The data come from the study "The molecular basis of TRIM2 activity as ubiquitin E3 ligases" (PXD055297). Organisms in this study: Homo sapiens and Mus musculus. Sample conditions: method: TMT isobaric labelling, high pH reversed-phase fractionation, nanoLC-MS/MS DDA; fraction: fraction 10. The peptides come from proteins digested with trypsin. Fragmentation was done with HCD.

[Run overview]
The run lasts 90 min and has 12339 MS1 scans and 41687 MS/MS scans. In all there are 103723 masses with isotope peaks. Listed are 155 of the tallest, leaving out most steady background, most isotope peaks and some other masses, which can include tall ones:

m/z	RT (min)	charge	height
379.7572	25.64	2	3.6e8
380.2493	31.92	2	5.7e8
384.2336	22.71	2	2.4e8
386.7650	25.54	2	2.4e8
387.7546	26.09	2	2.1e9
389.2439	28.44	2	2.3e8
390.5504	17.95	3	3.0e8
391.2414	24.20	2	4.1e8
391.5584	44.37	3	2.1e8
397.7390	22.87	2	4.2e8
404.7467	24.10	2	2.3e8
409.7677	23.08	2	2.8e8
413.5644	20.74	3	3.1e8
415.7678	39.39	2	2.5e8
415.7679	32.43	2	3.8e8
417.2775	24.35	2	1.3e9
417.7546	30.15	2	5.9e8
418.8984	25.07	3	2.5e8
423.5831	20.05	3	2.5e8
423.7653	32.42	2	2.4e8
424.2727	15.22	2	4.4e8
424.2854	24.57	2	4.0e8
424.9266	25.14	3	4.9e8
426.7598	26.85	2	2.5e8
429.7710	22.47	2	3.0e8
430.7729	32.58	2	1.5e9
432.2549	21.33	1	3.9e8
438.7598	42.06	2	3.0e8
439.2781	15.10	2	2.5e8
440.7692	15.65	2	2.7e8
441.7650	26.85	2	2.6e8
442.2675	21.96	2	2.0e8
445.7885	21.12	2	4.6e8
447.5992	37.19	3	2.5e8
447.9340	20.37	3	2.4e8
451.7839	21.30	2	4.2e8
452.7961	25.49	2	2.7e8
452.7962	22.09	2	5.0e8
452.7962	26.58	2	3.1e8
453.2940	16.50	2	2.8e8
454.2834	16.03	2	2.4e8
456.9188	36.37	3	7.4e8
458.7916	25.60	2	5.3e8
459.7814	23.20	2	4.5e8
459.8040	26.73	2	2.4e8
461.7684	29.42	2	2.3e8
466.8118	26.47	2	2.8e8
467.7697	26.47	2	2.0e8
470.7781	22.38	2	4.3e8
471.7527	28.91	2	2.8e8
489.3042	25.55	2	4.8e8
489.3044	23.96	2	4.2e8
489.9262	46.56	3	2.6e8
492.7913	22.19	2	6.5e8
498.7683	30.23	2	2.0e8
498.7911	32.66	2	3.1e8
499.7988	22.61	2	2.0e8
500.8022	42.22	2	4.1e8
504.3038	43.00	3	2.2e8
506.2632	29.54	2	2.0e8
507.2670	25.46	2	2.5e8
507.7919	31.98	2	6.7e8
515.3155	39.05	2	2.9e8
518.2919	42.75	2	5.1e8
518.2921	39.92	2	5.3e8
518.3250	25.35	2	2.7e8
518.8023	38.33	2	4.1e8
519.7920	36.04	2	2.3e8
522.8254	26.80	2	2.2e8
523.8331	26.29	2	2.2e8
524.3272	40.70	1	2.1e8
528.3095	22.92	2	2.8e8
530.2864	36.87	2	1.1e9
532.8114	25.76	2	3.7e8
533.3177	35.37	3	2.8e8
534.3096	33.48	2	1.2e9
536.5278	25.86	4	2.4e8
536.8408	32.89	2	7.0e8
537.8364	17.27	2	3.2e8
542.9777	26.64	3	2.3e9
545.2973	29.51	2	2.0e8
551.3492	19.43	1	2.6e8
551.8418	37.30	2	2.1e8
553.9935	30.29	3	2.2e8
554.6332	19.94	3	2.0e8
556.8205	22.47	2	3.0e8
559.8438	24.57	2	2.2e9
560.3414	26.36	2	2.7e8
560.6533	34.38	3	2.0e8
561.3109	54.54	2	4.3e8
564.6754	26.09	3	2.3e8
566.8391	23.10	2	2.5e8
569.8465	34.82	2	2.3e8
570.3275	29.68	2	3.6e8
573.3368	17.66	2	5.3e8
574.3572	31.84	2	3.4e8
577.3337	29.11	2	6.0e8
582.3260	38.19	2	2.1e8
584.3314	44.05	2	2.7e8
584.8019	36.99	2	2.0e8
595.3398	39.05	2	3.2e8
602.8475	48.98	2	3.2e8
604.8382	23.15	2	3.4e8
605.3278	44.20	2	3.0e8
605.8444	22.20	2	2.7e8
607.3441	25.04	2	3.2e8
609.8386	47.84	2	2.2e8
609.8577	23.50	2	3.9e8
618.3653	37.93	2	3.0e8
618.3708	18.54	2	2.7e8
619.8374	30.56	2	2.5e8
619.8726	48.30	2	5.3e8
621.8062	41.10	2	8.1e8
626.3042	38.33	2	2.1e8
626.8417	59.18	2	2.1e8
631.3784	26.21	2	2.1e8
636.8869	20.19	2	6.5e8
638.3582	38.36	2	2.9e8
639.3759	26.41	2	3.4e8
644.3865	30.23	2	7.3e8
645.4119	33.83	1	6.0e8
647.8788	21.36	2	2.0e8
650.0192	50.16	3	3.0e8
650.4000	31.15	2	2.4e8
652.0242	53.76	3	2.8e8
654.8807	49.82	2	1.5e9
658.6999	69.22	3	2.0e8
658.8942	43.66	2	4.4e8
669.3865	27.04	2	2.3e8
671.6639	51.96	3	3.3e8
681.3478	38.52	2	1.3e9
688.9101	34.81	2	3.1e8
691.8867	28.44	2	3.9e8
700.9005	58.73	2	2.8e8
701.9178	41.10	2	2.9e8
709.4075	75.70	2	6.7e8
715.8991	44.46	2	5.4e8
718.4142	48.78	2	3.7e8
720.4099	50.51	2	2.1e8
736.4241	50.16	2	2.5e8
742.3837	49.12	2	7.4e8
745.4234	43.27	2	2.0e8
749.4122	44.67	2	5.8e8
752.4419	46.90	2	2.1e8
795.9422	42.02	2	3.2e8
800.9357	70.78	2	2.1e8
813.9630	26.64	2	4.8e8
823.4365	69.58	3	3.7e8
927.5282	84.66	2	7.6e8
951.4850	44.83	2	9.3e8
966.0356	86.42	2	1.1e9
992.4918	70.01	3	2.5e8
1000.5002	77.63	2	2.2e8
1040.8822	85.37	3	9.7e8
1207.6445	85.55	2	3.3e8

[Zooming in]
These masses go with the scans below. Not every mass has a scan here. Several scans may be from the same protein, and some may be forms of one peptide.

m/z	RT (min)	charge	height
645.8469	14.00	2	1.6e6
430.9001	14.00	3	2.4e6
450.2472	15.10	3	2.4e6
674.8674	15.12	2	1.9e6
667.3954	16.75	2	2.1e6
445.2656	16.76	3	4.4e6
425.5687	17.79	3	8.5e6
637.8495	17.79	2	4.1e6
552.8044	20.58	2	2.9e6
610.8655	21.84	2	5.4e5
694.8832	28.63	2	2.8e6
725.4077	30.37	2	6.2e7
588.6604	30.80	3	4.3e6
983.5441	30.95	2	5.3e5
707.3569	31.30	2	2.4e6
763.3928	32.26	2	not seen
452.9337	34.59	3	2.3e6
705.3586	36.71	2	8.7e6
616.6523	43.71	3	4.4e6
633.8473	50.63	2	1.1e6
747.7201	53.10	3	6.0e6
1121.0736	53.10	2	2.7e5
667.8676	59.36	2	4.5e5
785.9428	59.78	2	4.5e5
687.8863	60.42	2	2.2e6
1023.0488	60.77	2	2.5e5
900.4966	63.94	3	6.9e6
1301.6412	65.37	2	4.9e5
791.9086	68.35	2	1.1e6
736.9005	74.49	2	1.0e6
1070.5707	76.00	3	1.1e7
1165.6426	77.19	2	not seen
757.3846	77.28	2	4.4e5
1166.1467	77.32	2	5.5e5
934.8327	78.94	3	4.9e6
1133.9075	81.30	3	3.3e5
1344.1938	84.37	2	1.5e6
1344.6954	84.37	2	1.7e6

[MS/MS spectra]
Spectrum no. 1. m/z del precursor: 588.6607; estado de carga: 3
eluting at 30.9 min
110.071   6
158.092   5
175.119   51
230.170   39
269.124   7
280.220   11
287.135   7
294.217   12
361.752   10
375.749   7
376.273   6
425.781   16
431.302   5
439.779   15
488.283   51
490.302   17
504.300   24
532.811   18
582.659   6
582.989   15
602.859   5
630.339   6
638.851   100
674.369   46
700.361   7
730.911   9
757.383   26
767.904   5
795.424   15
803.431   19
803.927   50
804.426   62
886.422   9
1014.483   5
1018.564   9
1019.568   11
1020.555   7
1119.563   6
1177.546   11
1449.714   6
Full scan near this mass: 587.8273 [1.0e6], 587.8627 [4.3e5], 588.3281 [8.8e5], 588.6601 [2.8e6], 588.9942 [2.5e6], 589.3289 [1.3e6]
Assignments: 158.092 y1-NH3, 175.119 y1, 230.170 whole tag, 287.135 y2-NH3, 294.217 b1^2, 375.749 b2^2, 439.779 b3^2, 488.283 y4, 504.300 b4^2, 532.811 b5^2, 582.659 prec-H2O^3, 582.989 prec-NH3^3, 630.339 b7-NH3^2, 638.851 b7^2, 674.369 b8^2, 700.361 y6, 730.911 b9^2, 757.383 y7, 795.424 b10^2, 886.422 y8, 1014.483 y9, 1177.546 y10
Best hit: (+229.16)-K(+229.16)YQEGPDAIER [very high, 99%]
From: G-protein-signaling modulator 1 (Gpsm1, Q6IR34)

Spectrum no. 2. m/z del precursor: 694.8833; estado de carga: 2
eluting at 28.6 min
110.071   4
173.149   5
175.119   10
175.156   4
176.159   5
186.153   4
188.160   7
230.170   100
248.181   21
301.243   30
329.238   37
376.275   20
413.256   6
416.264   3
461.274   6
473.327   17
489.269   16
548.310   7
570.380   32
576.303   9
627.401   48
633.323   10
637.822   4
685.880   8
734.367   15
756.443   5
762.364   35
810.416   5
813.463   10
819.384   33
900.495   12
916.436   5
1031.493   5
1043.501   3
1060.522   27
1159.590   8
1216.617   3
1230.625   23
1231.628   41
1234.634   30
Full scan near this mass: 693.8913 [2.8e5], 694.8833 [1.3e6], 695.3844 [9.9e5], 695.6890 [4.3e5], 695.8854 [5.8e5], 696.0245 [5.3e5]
Assignments: 230.170 whole tag, 301.243 a1, 329.238 b1, 376.275 y1, 461.274 a2, 473.327 y2, 489.269 b2, 548.310 a3, 570.380 y3, 576.303 b3, 627.401 y4, 633.323 b4, 685.880 prec-H2O^2, 734.367 a5, 756.443 y5, 762.364 b5, 813.463 y6, 819.384 b6, 900.495 y7, 916.436 b7, 1043.501 y8-NH3, 1060.522 y8
Best hit: (+229.16)-VC(+57.02)SGEGPPK(+229.16) [very high, 99%]
From: Protocadherin alpha-10 (Pcdha10, Q91Y20) (or a close relative)

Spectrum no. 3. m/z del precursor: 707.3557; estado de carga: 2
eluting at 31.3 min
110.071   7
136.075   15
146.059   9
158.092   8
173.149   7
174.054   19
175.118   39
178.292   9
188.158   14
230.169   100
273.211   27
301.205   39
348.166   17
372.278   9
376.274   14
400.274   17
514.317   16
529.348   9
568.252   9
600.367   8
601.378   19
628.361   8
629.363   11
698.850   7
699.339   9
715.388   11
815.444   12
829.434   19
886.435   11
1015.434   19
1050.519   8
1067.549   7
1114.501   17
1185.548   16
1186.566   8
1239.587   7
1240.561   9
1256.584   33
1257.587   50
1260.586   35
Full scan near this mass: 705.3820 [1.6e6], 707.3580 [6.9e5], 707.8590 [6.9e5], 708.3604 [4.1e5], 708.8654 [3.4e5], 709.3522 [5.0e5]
Assignments: 136.075 Imm-Y, 158.092 y1-NH3, 175.118 y1, 230.169 whole tag, 273.211 a1, 301.205 b1, 348.166 y2-NH3, 372.278 a2, 400.274 b2, 514.317 b3, 568.252 y4-NH3, 600.367 a4, 628.361 b4, 715.388 b5, 829.434 b6, 1239.587 b9
Best hit: (+229.16)-AVNNSNYGW(+3.99)R [high, 90%]
From: THO complex subunit 1 (Thoc1, Q8R3N6)

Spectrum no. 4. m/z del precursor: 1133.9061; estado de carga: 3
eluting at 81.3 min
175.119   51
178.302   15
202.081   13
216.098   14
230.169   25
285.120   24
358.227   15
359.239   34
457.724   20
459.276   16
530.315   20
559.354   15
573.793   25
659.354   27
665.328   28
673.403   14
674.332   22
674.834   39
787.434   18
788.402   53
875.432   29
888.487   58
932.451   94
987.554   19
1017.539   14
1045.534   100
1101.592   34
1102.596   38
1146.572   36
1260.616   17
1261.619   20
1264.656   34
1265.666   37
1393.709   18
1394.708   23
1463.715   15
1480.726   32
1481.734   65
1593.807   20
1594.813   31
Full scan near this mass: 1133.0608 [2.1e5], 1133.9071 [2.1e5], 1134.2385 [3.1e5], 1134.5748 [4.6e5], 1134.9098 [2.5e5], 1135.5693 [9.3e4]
Assignments: 175.119 y1, 202.081 int(NS), 216.098 int(TN), 230.169 whole tag, 358.227 b1, 359.239 y3, 459.276 b2, 530.315 b3, 559.354 y5, 659.354 b4, 673.403 y6, 787.434 y7, 788.402 b5, 875.432 b6, 888.487 y8, 932.451 b7, 987.554 y9, 1017.539 a8, 1045.534 b8, 1101.592 y10, 1102.596 y10+i, 1146.572 b9, 1260.616 b10, 1261.619 b10+i, 1264.656 y11, 1265.666 y11+i, 1393.709 y12, 1394.708 y12+i, 1463.715 y13-NH3, 1480.726 y13, 1593.807 y14, 1594.813 y14+i
Best hit: (+229.16)-QTAEESGITNSASSTLLSEYNVTNNSIALR [very high, 99%]
From: Cell division cycle 5-like protein (Cdc5l, Q6A068)

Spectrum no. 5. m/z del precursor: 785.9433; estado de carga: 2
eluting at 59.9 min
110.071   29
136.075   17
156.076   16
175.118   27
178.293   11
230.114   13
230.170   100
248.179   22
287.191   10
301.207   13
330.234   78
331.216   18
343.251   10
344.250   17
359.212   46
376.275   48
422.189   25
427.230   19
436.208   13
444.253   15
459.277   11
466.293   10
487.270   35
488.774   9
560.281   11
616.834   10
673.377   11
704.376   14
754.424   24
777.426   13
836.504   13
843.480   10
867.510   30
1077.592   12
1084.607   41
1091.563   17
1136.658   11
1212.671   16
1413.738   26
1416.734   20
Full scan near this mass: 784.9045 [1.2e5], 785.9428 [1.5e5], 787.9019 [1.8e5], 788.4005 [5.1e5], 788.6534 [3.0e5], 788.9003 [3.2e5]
Assignments: 136.075 Imm-Y, 175.118 y1, 230.170 whole tag, 331.216 a1, 359.212 b1, 427.230 y4-NH3, 444.253 y4, 459.277 a2, 487.270 b2, 704.376 y6, 754.424 b5, 777.426 prec-NH3^2, 867.510 b6, 1084.607 y10, 1212.671 y11
Best hit: (+229.16)-EQPLGLPYPATR [very high, 99%]
From: Nuclear receptor corepressor 1 (Ncor1, Q60974)

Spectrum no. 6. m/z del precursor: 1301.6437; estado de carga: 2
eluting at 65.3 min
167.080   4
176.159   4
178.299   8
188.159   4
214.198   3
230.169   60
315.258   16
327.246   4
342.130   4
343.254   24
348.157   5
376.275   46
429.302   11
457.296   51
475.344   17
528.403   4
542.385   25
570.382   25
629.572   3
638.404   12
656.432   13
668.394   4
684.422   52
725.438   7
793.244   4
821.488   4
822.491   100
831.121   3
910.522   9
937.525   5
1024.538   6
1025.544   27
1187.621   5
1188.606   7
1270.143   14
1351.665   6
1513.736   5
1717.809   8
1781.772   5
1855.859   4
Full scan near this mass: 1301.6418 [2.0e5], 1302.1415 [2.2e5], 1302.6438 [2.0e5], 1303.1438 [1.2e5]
Assignments: 230.169 whole tag, 315.258 a1, 342.130 int(PED), 343.254 b1, 348.157 int(PSY), 376.275 y1, 429.302 a2, 457.296 b2, 475.344 y2, 542.385 a3, 570.382 b3, 638.404 y3, 656.432 a4, 684.422 b4, 725.438 y4, 822.491 y5, 910.522 b6, 937.525 y6, 1025.544 b7, 1187.621 y8, 1351.665 b11-CH4SO, 1513.736 y12-CH4SO
Best hit: (+229.16)-LNINPEDGM(+15.99)ADYSDPSYVK(+229.16) [very high, 99%]
From: Cell division cycle 5-like protein (Cdc5l, Q6A068)

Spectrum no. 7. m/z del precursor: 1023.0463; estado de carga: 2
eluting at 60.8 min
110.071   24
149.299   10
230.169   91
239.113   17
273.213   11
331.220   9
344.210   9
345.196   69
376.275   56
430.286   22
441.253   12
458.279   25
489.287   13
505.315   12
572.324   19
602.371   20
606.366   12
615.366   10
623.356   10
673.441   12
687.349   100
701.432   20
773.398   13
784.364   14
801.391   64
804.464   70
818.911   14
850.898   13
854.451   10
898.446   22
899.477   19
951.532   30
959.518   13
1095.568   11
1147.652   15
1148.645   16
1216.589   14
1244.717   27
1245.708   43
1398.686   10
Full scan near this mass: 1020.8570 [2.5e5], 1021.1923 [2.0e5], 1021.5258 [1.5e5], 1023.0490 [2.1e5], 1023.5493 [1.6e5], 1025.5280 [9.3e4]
Assignments: 230.169 whole tag, 345.196 b1, 376.275 y1, 430.286 a2, 458.279 b2, 505.315 y2, 572.324 b3, 606.366 y3, 687.349 b4, 773.398 a5, 784.364 b5-NH3, 801.391 b5, 804.464 y5, 898.446 b6, 951.532 y6, 1147.652 y8, 1148.645 y8+i, 1244.717 y9
Best hit: (+229.16)-DINDNPPVFPTTEK(+229.16) [very high, 99%]
From: Protocadherin alpha-10 (Pcdha10, Q91Y20)

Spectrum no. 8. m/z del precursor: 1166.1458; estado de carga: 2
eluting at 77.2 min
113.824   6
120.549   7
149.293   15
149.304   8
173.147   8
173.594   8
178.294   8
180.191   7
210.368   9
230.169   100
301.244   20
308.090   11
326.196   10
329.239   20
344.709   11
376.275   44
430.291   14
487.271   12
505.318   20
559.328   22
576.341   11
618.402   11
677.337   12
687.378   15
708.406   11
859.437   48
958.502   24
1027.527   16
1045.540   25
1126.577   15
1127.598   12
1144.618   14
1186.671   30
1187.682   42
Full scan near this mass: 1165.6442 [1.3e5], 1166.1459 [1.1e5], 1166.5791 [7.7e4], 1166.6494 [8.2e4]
Assignments: 230.169 whole tag, 301.244 a1, 329.239 b1, 376.275 y1, 430.291 b2, 505.318 y2, 559.328 b3, 618.402 y3, 859.437 b6, 958.502 b7, 1027.527 b8-H2O, 1045.540 b8
Best hit: (+229.16)-VTEQGDVSVPTLEQLEK(+229.16) at M+1 [very high, 98%]
From: Mevalonate kinase (Mvk, Q3UEB4)

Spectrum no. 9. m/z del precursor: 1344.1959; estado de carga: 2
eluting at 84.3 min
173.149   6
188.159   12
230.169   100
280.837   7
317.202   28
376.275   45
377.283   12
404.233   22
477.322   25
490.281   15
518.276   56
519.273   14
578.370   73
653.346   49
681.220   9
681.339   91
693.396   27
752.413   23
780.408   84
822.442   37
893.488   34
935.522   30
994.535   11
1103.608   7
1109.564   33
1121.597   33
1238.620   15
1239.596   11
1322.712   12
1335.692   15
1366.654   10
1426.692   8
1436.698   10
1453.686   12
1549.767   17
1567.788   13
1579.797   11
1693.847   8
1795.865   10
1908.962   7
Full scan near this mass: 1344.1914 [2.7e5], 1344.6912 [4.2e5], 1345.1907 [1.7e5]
Assignments: 230.169 whole tag, 317.202 b1, 376.275 y1, 404.233 b2, 477.322 y2, 490.281 a3, 518.276 b3, 578.370 y3, 653.346 a4, 681.339 b4, 693.396 y4, 752.413 a5, 780.408 b5, 822.442 y5, 893.488 b6, 935.522 y6, 994.535 b7, 1109.564 b8, 1121.597 y7, 1366.654 b10, 1453.686 b11, 1549.767 b12-NH3, 1693.847 y12
Best hit: (+229.16)-SSNYVLTDEQSLWIEDTTK(+229.16) [very high, 99%]
From: THO complex subunit 1 (Thoc1, Q8R3N6)

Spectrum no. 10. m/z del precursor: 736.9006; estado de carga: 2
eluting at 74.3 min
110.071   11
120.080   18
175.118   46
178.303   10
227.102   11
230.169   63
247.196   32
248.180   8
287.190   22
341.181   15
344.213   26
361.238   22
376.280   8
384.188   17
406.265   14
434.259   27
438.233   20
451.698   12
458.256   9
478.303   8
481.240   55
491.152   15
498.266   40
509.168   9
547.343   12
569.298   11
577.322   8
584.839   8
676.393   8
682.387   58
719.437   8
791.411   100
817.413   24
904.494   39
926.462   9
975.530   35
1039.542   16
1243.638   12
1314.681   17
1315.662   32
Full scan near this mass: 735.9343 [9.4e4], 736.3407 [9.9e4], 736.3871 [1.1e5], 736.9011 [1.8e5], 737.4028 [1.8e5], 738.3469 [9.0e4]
Assignments: 120.080 Imm-F, 175.118 y1, 227.102 int(PE), 230.169 whole tag, 287.190 b1, 384.188 y3-NH3, 406.265 a2, 434.259 b2, 481.240 y4-NH3, 498.266 y4, 547.343 b3, 569.298 y5, 682.387 y6, 791.411 b5, 904.494 b6, 926.462 y8, 975.530 b7, 1039.542 y9
Best hit: (+229.16)-GFLEDLAPPER [very high, 99%]
From: Nuclear pore complex protein Nup98-Nup96 (Nup98, Q6PFD9)

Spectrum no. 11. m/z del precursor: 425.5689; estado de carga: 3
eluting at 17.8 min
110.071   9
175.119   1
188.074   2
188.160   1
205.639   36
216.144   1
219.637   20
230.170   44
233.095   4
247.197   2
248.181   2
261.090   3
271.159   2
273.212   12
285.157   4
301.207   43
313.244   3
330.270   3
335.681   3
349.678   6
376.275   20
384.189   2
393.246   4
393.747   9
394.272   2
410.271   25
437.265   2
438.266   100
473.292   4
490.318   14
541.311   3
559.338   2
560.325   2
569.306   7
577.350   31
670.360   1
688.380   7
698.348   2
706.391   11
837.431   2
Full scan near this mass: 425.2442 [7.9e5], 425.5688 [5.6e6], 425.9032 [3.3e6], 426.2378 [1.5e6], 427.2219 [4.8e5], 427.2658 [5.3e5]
Assignments: 110.071 Imm-H, 219.637 b2^2, 230.170 whole tag, 233.095 int(ME-CO), 261.090 int(ME), 273.212 a1, 285.157 b3^2, 301.207 b1, 349.678 b4^2, 376.275 y1, 384.189 b5-H2O^2, 410.271 a2, 438.266 b2, 473.292 y2-NH3, 490.318 y2, 541.311 a3, 559.338 y3-H2O, 560.325 y3-NH3, 569.306 b3, 577.350 y3, 688.380 y4-H2O, 698.348 b4, 706.391 y4, 837.431 y5
Best hit: (+229.16)-AHMESNK(+229.16) [very high, 99%]
From: Nuclear pore complex protein Nup98-Nup96 (Nup98, Q6PFD9)

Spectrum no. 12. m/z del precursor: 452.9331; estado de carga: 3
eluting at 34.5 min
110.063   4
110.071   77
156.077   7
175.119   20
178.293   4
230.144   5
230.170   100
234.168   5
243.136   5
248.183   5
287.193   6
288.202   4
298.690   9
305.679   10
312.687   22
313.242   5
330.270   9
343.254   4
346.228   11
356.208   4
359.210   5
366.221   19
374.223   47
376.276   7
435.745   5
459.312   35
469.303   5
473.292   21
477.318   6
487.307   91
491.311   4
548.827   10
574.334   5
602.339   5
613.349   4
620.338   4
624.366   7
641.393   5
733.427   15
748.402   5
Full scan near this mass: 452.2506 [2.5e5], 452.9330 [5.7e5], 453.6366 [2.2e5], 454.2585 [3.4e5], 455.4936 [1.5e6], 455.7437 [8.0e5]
Assignments: 110.071 Imm-H, 230.170 whole tag, 243.136 y2-H2O, 287.193 b1, 312.687 b4^2, 346.228 a2, 356.208 b2-H2O, 374.223 b2, 435.745 y5^2, 459.312 a3, 469.303 b3-H2O, 473.292 int(K(+229.16)D), 487.307 b3, 491.311 b5^2, 548.827 b6^2, 613.349 b7^2, 624.366 b4, 733.427 y4
Best hit: (+229.16)-GSLHK(+229.16)DEL [very high, 99%]
From: Prolyl 3-hydroxylase 1 (P3h1, Q3V1T4)

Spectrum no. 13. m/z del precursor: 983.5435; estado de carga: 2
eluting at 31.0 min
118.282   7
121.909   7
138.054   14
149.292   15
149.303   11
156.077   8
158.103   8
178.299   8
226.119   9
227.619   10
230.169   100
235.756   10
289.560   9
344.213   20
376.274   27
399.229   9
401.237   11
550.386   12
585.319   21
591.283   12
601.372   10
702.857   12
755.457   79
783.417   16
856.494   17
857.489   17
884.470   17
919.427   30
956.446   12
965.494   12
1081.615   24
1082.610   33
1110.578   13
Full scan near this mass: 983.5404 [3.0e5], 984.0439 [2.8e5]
Assignments: 230.169 whole tag, 344.213 b1, 376.274 y1, 401.237 b2, 585.319 b4, 755.457 y5, 783.417 b6, 856.494 y6, 884.470 b7, 1081.615 y8, 1082.610 y8+i
Best hit: (+229.16)-NGPSPTTPQTPGPQK(+229.16) at M+1 [very high, 99%]
From: Centrosomal protein of 170 kDa protein B (Cep170b, Q80U49)

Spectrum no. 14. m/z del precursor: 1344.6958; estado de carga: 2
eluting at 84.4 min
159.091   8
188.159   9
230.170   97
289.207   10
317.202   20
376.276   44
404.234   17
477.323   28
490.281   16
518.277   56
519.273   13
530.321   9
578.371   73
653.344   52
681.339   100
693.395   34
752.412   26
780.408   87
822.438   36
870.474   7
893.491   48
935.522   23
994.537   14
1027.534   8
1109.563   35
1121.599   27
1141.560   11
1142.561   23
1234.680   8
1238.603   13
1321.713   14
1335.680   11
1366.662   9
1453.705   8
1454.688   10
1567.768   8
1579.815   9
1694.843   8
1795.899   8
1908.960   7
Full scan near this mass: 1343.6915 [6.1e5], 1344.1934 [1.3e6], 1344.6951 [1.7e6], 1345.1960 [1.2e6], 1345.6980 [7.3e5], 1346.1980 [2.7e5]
Assignments: 159.091 Imm-W, 230.170 whole tag, 289.207 a1, 317.202 b1, 376.276 y1, 404.234 b2, 477.323 y2, 490.281 a3, 518.277 b3, 578.371 y3, 653.344 a4, 681.339 b4, 693.395 y4, 752.412 a5, 780.408 b5, 822.438 y5, 893.491 b6, 935.522 y6, 994.537 b7, 1109.563 b8, 1121.599 y7, 1234.680 y8, 1238.603 b9, 1321.713 y9, 1335.680 prec-NH3^2, 1366.662 b10, 1453.705 b11
Best hit: (+229.16)-SSNYVLTDEQSLWIEDTTK(+229.16) at M+1 [high, 85%]; else (+229.16)-SSNYVLTDEQ(+0.98)SLWIEDTTK(+229.16) [very low, 15%]
From: THO complex subunit 1 (Thoc1, Q8R3N6)

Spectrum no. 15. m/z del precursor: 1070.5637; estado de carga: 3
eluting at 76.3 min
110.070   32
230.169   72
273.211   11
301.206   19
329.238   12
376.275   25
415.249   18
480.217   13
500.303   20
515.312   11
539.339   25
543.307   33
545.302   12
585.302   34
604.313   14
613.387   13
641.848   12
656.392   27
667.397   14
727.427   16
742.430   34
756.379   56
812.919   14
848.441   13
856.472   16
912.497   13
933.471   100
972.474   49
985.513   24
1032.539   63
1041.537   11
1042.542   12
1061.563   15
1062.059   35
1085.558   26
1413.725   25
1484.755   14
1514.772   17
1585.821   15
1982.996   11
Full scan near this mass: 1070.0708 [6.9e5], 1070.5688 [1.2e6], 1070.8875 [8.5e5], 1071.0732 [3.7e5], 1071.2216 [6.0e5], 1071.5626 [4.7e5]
Assignments: 110.070 Imm-H, 230.169 whole tag, 273.211 a1, 301.206 b1, 480.217 int(HLND), 545.302 y5, 585.302 b9^2, 604.313 b4, 641.848 b10^2, 756.379 b12^2, 812.919 b13^2, 848.441 b14^2, 933.471 b7, 972.474 y9, 1032.539 b8, 1085.558 y10, 1413.725 y13, 1514.772 y14, 1585.821 y15
Best hit: (+229.16)-ASESITDVHLNDLATSQILPSNESVSPR [high, 90%]
From: Ubiquitin carboxyl-terminal hydrolase 33 (Usp33, Q8R5K2)

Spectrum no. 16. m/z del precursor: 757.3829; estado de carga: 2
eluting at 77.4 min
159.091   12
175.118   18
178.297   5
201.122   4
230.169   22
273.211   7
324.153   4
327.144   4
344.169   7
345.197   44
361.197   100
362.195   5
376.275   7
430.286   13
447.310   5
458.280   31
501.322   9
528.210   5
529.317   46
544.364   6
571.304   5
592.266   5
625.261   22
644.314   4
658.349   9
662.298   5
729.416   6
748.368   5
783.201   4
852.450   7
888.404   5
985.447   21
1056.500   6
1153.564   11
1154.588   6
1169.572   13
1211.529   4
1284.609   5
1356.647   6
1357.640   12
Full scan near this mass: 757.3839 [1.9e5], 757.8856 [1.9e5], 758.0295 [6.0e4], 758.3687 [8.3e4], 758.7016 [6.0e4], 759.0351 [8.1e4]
Assignments: 159.091 Imm-W, 175.118 y1, 230.169 whole tag, 324.153 int(PPE), 344.169 y2-NH3, 345.197 b1, 361.197 y2, 430.286 a2, 458.280 b2, 501.322 a3, 528.210 int(PEWD), 529.317 b3, 625.261 int(PPEWD), 662.298 y4, 748.368 prec-H2O^2, 888.404 y6, 985.447 y7, 1153.564 b8, 1169.572 y9
Best hit: (+229.16)-DLAPPEWDWR [very high, 99%]
From: Cathepsin F (Ctsf, Q9R013)

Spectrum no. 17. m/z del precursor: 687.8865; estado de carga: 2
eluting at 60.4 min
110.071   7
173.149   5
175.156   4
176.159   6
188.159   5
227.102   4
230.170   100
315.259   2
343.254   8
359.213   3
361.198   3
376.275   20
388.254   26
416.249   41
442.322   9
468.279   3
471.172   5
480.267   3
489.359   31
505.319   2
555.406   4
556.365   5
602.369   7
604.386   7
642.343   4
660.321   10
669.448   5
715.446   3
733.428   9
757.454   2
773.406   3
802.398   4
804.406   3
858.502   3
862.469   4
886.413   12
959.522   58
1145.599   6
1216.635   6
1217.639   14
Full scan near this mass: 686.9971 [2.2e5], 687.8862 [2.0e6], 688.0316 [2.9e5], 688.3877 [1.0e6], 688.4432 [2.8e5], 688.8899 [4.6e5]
Assignments: 227.102 int(PE), 230.170 whole tag, 376.275 y1, 388.254 a1, 416.249 b1, 471.172 int(PEED), 480.267 y6^2, 489.359 y2, 604.386 y3, 642.343 b3, 733.428 y4, 862.469 y5, 886.413 b5, 959.522 y6
Best hit: (+229.16)-WPEEDLK(+229.16) [very high, 99%]
From: Mevalonate kinase (Mvk, Q3UEB4)

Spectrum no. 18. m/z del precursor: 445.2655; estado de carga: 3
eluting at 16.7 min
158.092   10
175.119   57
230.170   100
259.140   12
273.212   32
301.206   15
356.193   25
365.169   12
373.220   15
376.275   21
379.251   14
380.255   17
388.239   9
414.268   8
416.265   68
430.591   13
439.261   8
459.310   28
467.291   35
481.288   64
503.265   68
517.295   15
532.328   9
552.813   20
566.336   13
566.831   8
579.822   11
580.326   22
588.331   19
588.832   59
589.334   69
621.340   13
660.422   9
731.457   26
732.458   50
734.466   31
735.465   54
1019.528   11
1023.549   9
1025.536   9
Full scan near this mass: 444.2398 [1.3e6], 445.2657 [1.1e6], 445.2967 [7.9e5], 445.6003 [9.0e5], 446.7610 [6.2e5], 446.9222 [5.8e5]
Assignments: 158.092 y1-NH3, 175.119 y1, 230.170 whole tag, 259.140 y2-NH3, 273.212 a1, 301.206 b1, 356.193 y3-NH3, 373.220 y3, 388.239 b2, 416.265 y5^2, 439.261 prec-H2O^3, 481.288 b5^2, 503.265 b3, 517.295 y7^2
Best hit: (+229.16)-ASDTK(+229.16)PTR [very high, 98%]
From: THO complex subunit 1 (Thoc1, Q8R3N6)

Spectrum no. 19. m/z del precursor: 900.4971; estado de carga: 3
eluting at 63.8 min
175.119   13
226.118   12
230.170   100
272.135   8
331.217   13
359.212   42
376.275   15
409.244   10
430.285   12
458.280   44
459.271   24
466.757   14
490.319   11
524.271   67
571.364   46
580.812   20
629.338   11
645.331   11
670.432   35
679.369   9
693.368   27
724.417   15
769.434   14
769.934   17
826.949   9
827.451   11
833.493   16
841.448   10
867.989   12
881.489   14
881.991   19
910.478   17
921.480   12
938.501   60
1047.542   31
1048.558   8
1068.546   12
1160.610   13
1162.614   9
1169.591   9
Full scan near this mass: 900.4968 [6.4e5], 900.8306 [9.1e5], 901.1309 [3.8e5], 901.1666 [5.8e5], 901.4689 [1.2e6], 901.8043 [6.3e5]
Assignments: 175.119 y1, 230.170 whole tag, 272.135 y2-NH3, 331.217 a1, 359.212 b1, 430.285 a2, 458.280 b2, 459.271 y4, 571.364 b3, 645.331 y6, 670.432 b4, 769.434 y12^2, 769.934 y12^2+i, 826.949 y13^2, 827.451 y13^2+i, 833.493 b5, 841.448 y8, 881.489 b11^2, 881.991 b11^2+i, 921.480 y9-NH3, 938.501 y9, 1162.614 b8
Best hit: (+229.16)-EVIVYVDDNQK(+229.16)PPVGEGLNR [very high, 99%]
From: Nuclear pore complex protein Nup98-Nup96 (Nup98, Q6PFD9)
Likely co-fragmented peptide: (+229.16)-DK(+229.16)DDDLPQFTSAGESFNK(+229.16)/3 at m/z 901.14, with 376.275 y1, 490.319 y2, 724.417 y4, 910.478 y6, 1068.546 y8, 1160.610 b6, 1169.591 y9

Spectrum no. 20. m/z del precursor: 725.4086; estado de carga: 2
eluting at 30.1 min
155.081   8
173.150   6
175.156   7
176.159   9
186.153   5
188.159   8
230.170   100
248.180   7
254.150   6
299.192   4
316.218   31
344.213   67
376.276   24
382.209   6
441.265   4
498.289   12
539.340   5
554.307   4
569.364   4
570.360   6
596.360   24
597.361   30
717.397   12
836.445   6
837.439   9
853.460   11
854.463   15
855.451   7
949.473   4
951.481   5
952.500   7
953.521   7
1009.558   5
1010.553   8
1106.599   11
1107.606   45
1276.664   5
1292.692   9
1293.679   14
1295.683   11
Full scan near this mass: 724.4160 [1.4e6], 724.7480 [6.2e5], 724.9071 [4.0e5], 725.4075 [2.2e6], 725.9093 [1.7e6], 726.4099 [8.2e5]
Assignments: 155.081 int(PG), 230.170 whole tag, 254.150 int(PGV), 316.218 a1, 344.213 b1, 376.276 y1, 382.209 int(PGVQ), 441.265 b2, 498.289 b3, 539.340 y2, 569.364 a4, 596.360 y3, 597.361 b4, 836.445 b6-H2O, 837.439 b6-NH3, 853.460 y5, 854.463 b6, 1009.558 y7, 1106.599 y8
Best hit: (+229.16)-NPGVQEGYK(+229.16) [very high, 99%]
From: Bifunctional phosphoribosylaminoimidazole carboxylase/phosphoribosylaminoimidazole succinocarboxamide synthetase (Paics, Q9DCL9)

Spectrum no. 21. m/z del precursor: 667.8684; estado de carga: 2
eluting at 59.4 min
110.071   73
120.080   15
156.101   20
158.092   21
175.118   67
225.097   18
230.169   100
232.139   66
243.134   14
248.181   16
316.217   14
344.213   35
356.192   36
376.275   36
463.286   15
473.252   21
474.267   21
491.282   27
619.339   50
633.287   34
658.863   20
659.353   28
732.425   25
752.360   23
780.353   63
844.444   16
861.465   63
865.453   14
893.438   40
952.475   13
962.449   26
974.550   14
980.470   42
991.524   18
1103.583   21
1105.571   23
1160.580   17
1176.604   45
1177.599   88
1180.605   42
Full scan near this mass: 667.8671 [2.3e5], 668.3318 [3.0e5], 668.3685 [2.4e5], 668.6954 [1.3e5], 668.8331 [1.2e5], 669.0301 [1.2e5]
Assignments: 120.080 Imm-F, 158.092 y1-NH3, 175.118 y1, 230.169 whole tag, 232.139 y2, 316.217 a1, 344.213 b1, 463.286 a2, 474.267 y4, 491.282 b2, 619.339 b3, 658.863 prec-H2O^2, 659.353 prec-NH3^2, 732.425 b4, 844.444 y7, 861.465 b5, 974.550 b6, 991.524 y8, 1103.583 b7
Best hit: (+229.16)-NFQIELEGR [very high, 99%]
From: Tubby-related protein 4 (Tulp4, Q9JIL5)

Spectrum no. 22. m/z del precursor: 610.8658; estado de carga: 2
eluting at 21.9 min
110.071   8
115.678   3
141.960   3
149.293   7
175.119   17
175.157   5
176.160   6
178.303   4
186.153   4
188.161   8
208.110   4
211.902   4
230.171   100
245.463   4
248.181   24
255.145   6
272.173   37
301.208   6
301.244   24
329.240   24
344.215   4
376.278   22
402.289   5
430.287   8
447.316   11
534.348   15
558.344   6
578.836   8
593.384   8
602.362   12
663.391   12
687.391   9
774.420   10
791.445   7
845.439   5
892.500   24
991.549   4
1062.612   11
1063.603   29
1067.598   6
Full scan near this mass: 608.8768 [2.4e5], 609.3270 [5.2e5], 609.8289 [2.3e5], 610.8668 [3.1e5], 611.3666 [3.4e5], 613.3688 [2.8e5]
Assignments: 230.171 whole tag, 301.244 a1, 329.240 b1, 376.278 y1, 402.289 a2, 430.287 b2, 447.316 y2, 534.348 y3, 558.344 b3, 602.362 prec-NH3^2, 663.391 y4, 687.391 b4, 774.420 b5, 791.445 y5, 892.500 y6
Best hit: (+229.16)-VTQESAK(+229.16) [very high, 99%]
From: Tubby-related protein 4 (Tulp4, Q9JIL5)

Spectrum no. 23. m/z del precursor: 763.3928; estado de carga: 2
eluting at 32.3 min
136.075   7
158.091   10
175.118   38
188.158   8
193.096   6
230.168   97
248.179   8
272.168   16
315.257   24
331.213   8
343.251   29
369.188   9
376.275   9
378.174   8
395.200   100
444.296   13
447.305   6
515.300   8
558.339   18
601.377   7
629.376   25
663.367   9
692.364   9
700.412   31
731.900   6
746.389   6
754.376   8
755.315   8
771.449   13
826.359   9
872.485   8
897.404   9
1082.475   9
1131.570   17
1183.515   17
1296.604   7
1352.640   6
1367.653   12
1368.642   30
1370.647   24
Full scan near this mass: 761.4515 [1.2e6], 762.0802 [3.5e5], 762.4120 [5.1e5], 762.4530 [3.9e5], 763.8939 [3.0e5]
Assignments: 136.075 Imm-Y, 158.091 y1-NH3, 175.118 y1, 230.168 whole tag, 315.257 a1, 343.251 b1, 378.174 y3-NH3, 395.200 y3, 444.296 b2, 558.339 b3, 601.377 a4, 629.376 b4, 700.412 b5, 754.376 prec-H2O^2, 755.315 y7, 771.449 b6, 826.359 y8, 872.485 b7, 897.404 y9, 1082.475 y11, 1131.570 b10, 1183.515 y12
Best hit: (+229.16)-LTNAAATSGDGYR [very high, 99%]
From: Prolyl 3-hydroxylase 1 (P3h1, Q3V1T4)

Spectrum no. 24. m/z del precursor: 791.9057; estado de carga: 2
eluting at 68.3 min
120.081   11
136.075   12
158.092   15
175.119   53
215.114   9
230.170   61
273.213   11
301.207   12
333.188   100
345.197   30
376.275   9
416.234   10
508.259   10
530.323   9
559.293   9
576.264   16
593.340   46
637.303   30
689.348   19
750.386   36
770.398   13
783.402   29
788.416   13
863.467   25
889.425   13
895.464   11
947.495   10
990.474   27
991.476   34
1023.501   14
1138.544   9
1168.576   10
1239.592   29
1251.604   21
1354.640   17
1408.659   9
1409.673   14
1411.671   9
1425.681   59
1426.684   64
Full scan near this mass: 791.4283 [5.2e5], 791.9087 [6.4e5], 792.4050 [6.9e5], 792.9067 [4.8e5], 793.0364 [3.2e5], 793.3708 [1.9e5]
Assignments: 120.081 Imm-F, 158.092 y1-NH3, 175.119 y1, 215.114 y2-NH3, 230.170 whole tag, 416.234 b2, 576.264 b3, 593.340 y5, 689.348 b4, 770.398 b5-H2O, 788.416 b5, 990.474 b7
Best hit: (+229.16)-GEC(+57.02)IVSDFTIGR [very high, 99%]
From: Nuclear pore complex protein Nup98-Nup96 (Nup98, Q6PFD9)
Likely co-fragmented peptide: (+229.16)-DYELLC(+57.02)LDGTR/2 at m/z 792.40, with 333.188 y3, 508.259 b2, 637.303 b3, 750.386 b4, 863.467 b5, 947.495 y8, 1023.501 b6, 1251.604 b8, 1409.673 b10

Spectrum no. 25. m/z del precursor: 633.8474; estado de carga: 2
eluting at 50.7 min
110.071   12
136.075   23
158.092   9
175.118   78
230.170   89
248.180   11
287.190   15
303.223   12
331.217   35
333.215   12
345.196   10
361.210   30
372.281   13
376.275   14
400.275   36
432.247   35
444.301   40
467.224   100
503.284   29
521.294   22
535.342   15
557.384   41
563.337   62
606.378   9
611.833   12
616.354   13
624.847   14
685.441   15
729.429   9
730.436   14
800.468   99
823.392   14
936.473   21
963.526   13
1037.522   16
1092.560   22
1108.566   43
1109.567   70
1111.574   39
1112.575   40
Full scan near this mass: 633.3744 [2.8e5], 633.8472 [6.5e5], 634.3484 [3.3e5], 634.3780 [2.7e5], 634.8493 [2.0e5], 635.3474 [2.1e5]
Assignments: 136.075 Imm-Y, 158.092 y1-NH3, 175.118 y1, 230.170 whole tag, 303.223 a1, 331.217 b1, 444.301 b2, 467.224 y3, 557.384 b3, 624.847 prec-H2O^2, 685.441 b4, 800.468 b5, 823.392 y6, 936.473 y7, 963.526 b6
Best hit: (+229.16)-TLLQDYER [very high, 99%]
From: G-protein-signaling modulator 1 (Gpsm1, Q6IR34)

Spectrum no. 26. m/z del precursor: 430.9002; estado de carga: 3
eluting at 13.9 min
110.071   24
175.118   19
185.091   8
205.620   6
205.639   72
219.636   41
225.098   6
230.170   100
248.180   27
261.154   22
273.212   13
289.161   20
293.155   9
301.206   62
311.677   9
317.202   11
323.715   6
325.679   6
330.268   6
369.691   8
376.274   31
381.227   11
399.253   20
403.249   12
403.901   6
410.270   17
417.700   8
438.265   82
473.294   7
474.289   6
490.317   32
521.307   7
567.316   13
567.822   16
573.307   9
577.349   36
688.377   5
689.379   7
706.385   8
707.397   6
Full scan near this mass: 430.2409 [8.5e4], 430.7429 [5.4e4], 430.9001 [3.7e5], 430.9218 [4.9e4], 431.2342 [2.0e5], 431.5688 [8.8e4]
Against scan 11, this peptide measures about 15.99 Da heavier. Recurring here: that scan's b1, b2, b2^2, y1, y2, y3 and y4. Shifted by that mass, divided by the ion's charge: that scan's b3^2 to 293.155.
Assignments: 110.071 Imm-H, 219.636 b2^2, 230.170 whole tag, 273.212 a1, 293.155 b3^2, 301.206 b1, 376.274 y1, 410.270 a2, 438.265 b2, 473.294 y2-NH3, 490.317 y2, 577.349 y3, 688.377 y4-H2O, 706.385 y4
Best hit: (+229.16)-AHM(+15.99)ESNK(+229.16) [very high, 99%]
From: Nuclear pore complex protein Nup98-Nup96 (Nup98, Q6PFD9)

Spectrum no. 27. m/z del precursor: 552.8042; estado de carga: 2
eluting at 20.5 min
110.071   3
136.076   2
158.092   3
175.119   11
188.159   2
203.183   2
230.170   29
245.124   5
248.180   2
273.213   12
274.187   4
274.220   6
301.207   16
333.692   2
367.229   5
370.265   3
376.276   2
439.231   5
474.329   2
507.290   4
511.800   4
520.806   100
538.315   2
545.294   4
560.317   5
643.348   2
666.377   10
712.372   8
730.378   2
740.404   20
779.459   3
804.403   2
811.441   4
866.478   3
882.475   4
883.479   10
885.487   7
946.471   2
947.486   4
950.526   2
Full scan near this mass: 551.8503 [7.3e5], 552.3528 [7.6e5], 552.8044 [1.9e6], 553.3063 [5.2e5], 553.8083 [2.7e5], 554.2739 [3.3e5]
Assignments: 158.092 y1-NH3, 175.119 y1, 230.170 whole tag, 245.124 y2-NH3, 273.213 a1, 301.207 b1, 370.265 a2, 520.806 prec-CH4SO^2, 538.315 b4-CH4SO, 545.294 b3, 560.317 y6, 643.348 y7-CH4SO, 666.377 b6-CH4SO, 712.372 b6-H2O, 730.378 b6, 740.404 y8-CH4SO, 779.459 b7-CH4SO, 804.403 y8
Best hit: (+229.16)-APM(+15.99)GAGISR [very high, 99%]
From: Phosphopentomutase (Pgm2, Q7TSV4)

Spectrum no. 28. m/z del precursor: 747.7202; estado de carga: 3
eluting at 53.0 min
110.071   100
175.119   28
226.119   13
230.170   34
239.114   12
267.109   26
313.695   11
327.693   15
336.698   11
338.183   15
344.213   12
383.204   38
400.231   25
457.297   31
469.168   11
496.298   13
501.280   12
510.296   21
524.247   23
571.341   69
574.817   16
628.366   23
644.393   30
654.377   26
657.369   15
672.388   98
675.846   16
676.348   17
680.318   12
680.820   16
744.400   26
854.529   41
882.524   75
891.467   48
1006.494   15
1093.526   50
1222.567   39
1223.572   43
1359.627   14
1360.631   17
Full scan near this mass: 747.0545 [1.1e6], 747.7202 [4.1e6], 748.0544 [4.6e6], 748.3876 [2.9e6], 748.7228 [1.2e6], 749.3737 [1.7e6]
Assignments: 110.071 Imm-H, 175.119 y1, 226.119 int(PQ), 230.170 whole tag, 239.114 int(HE-CO), 267.109 int(HE), 344.213 b2, 383.204 y3-NH3, 400.231 y3, 457.297 b3, 469.168 int(HESD), 501.280 y4, 510.296 b8^2, 571.341 b4, 574.817 b9^2, 644.393 a5, 654.377 b5-H2O, 657.369 y6, 672.388 b5, 675.846 b11^2, 676.348 b11^2+i, 680.318 y12^2, 680.820 y12^2+i, 744.400 y7, 854.529 a7, 882.524 b7, 891.467 y8, 1006.494 y9, 1093.526 y10, 1222.567 y11, 1223.572 y11+i, 1359.627 y12, 1360.631 y12+i
Best hit: (+229.16)-GGLNTPLHESDFSGVTPQR [very high, 99%]
From: Cell division cycle 5-like protein (Cdc5l, Q6A068)

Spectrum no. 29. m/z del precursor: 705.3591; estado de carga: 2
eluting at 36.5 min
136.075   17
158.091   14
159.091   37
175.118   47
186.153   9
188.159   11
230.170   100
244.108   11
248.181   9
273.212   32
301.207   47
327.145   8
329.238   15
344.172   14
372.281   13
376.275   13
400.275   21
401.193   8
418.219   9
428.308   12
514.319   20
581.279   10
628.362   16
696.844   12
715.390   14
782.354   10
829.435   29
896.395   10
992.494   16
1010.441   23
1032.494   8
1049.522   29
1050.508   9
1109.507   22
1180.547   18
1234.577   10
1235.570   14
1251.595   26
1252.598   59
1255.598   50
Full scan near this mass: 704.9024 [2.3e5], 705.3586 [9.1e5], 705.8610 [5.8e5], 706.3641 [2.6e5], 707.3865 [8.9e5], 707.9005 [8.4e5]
Against scan 3, the neutral mass is about 3.99 Da lighter. The peaks in common include scan 3's b1, b2, b3, b4, b5, b6 and y1.
Assignments: 136.075 Imm-Y, 158.091 y1-NH3, 159.091 Imm-W, 175.118 y1, 230.170 whole tag, 244.108 int(GW), 273.212 a1, 301.207 b1, 344.172 y2-NH3, 372.281 a2, 400.275 b2, 401.193 y3-NH3, 418.219 y3, 514.319 b3, 581.279 y4, 628.362 b4, 696.844 prec-NH3^2, 715.390 b5, 782.354 y6, 829.435 b6, 896.395 y7, 992.494 b7, 1010.441 y8, 1032.494 b8-NH3, 1049.522 b8, 1109.507 y9
Best hit: (+229.16)-AVNNSNYGWR [very high, 99%]
From: THO complex subunit 1 (Thoc1, Q8R3N6)

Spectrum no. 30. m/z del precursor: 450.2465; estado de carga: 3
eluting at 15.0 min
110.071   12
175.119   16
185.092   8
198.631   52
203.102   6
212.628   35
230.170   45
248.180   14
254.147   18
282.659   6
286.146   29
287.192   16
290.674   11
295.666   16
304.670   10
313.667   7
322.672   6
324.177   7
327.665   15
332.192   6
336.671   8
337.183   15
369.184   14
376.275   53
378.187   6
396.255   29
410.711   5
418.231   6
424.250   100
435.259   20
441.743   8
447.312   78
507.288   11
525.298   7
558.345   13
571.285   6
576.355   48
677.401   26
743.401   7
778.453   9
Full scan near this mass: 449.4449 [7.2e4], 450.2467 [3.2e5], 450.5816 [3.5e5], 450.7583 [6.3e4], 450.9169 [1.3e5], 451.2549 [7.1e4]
Assignments: 110.071 Imm-H, 185.092 int(TT-H2O), 203.102 int(TT), 212.628 b2^2, 230.170 whole tag, 286.146 b3^2, 287.192 b1, 327.665 b4-H2O^2, 336.671 b4^2, 376.275 y1, 378.187 b5-H2O^2, 396.255 a2, 424.250 b2, 447.312 y2, 507.288 b3-CH4SO, 558.345 y3-H2O, 571.285 b3, 576.355 y3, 677.401 y4, 778.453 y5
Best hit: (+229.16)-GHM(+15.99)TTEAK(+229.16) [very high, 99%]
From: Cell division cycle 5-like protein (Cdc5l, Q6A068)

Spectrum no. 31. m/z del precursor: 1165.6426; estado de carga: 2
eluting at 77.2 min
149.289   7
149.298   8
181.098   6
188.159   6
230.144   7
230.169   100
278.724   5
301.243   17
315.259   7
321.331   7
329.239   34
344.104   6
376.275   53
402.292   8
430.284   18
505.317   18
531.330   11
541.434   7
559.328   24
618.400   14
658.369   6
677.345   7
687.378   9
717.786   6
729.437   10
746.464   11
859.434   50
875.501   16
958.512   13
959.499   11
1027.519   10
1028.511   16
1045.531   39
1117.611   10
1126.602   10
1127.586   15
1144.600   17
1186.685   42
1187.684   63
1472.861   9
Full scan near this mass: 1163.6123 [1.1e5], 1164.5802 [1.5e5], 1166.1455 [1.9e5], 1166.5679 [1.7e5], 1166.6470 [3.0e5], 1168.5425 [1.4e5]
Assignments: 230.169 whole tag, 301.243 a1, 329.239 b1, 376.275 y1, 402.292 a2, 430.284 b2, 505.317 y2, 531.330 a3, 559.328 b3, 618.400 y3, 687.378 b4, 729.437 y4-NH3, 746.464 y4, 859.434 b6, 875.501 y5, 958.512 b7, 1027.519 b8-H2O, 1028.511 b8-NH3, 1045.531 b8, 1126.602 b9-H2O, 1127.586 b9-NH3, 1144.600 b9, 1186.685 y8
Best hit: (+229.16)-VTEQGDVSVPTLEQLEK(+229.16) [very high, 99%]
From: Mevalonate kinase (Mvk, Q3UEB4)

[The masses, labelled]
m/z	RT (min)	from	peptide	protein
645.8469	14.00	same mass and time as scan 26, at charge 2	(+229.16)-AHM(+15.99)ESNK(+229.16)	Nup98
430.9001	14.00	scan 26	(+229.16)-AHM(+15.99)ESNK(+229.16)	Nup98
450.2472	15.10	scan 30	(+229.16)-GHM(+15.99)TTEAK(+229.16)	Cdc5l
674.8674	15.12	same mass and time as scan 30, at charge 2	(+229.16)-GHM(+15.99)TTEAK(+229.16)	Cdc5l
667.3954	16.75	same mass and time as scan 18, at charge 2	(+229.16)-ASDTK(+229.16)PTR	Thoc1
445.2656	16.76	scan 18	(+229.16)-ASDTK(+229.16)PTR	Thoc1
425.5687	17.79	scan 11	(+229.16)-AHMESNK(+229.16)	Nup98
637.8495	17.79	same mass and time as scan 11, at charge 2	(+229.16)-AHMESNK(+229.16)	Nup98
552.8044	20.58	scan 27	(+229.16)-APM(+15.99)GAGISR	Pgm2
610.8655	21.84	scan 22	(+229.16)-VTQESAK(+229.16)	Tulp4
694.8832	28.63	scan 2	(+229.16)-VC(+57.02)SGEGPPK(+229.16)	Pcdha10 (or a close relative)
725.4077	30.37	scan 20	(+229.16)-NPGVQEGYK(+229.16)	Paics
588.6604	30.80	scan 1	(+229.16)-K(+229.16)YQEGPDAIER	Gpsm1
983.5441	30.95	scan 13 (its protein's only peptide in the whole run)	(+229.16)-NGPSPTTPQTPGPQK(+229.16) at M+1	Cep170b (rests on one peptide)
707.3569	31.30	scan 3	(+229.16)-AVNNSNYGW(+3.99)R	Thoc1
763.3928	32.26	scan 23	(+229.16)-LTNAAATSGDGYR	P3h1
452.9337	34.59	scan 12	(+229.16)-GSLHK(+229.16)DEL	P3h1
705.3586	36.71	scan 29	(+229.16)-AVNNSNYGWR	Thoc1
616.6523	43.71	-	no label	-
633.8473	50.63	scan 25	(+229.16)-TLLQDYER	Gpsm1
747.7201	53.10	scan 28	(+229.16)-GGLNTPLHESDFSGVTPQR	Cdc5l
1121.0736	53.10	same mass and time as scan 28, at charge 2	(+229.16)-GGLNTPLHESDFSGVTPQR	Cdc5l
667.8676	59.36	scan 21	(+229.16)-NFQIELEGR	Tulp4
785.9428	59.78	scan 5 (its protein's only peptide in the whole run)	(+229.16)-EQPLGLPYPATR	Ncor1 (rests on one peptide)
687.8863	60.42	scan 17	(+229.16)-WPEEDLK(+229.16)	Mvk
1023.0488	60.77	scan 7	(+229.16)-DINDNPPVFPTTEK(+229.16)	Pcdha10
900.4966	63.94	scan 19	(+229.16)-EVIVYVDDNQK(+229.16)PPVGEGLNR	Nup98
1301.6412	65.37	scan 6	(+229.16)-LNINPEDGM(+15.99)ADYSDPSYVK(+229.16)	Cdc5l
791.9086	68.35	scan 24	(+229.16)-GEC(+57.02)IVSDFTIGR	Nup98
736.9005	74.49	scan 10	(+229.16)-GFLEDLAPPER	Nup98
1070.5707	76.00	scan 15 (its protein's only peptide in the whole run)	(+229.16)-ASESITDVHLNDLATSQILPSNESVSPR	Usp33 (rests on one peptide)
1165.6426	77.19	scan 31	(+229.16)-VTEQGDVSVPTLEQLEK(+229.16)	Mvk
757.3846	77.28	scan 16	(+229.16)-DLAPPEWDWR	Ctsf
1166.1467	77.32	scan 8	(+229.16)-VTEQGDVSVPTLEQLEK(+229.16) at M+1	Mvk
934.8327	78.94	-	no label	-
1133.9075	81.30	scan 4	(+229.16)-QTAEESGITNSASSTLLSEYNVTNNSIALR	Cdc5l
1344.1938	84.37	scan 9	(+229.16)-SSNYVLTDEQSLWIEDTTK(+229.16)	Thoc1
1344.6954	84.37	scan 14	(+229.16)-SSNYVLTDEQSLWIEDTTK(+229.16) at M+1	Thoc1

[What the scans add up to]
- Scans 1 and 25: 2 peptides of G-protein-signaling modulator 1 (Gpsm1, Q6IR34). These scans cover residues 297-304 and 451-461 of its 673 residues.
- Scans 2 and 7: 2 peptides of Protocadherin alpha-10 (Pcdha10, Q91Y20). These scans cover residues 126-139 and 758-766 of its 946 residues. 1 of the peptides could also come from a close relative.
- Scans 3, 9, 14, 18 and 29: 3 peptides of THO complex subunit 1 (Thoc1, Q8R3N6). These scans cover residues 340-358, 404-411 and 486-495 of its 657 residues.
- Scans 4, 6, 28 and 30: 4 peptides of Cell division cycle 5-like protein (Cdc5l, Q6A068). These scans cover residues 322-351, 381-399, 448-466 and 701-708 of its 802 residues.
- Scans 8, 17 and 31: 2 peptides of Mevalonate kinase (Mvk, Q3UEB4). These scans cover residues 86-102 and 189-195 of its 407 residues.
- Scans 10, 11, 19, 24 and 26: 4 peptides of Nuclear pore complex protein Nup98-Nup96 (Nup98, Q6PFD9). These scans cover residues 758-769, 798-817, 1623-1629 and 1668-1678 of its 1816 residues.
- Scans 12 and 23: 2 peptides of Prolyl 3-hydroxylase 1 (P3h1, Q3V1T4). These scans cover residues 492-504 and 732-739 of its 739 residues.
- Scans 21 and 22: 2 peptides of Tubby-related protein 4 (Tulp4, Q9JIL5). These scans cover residues 1493-1508 of its 1547 residues.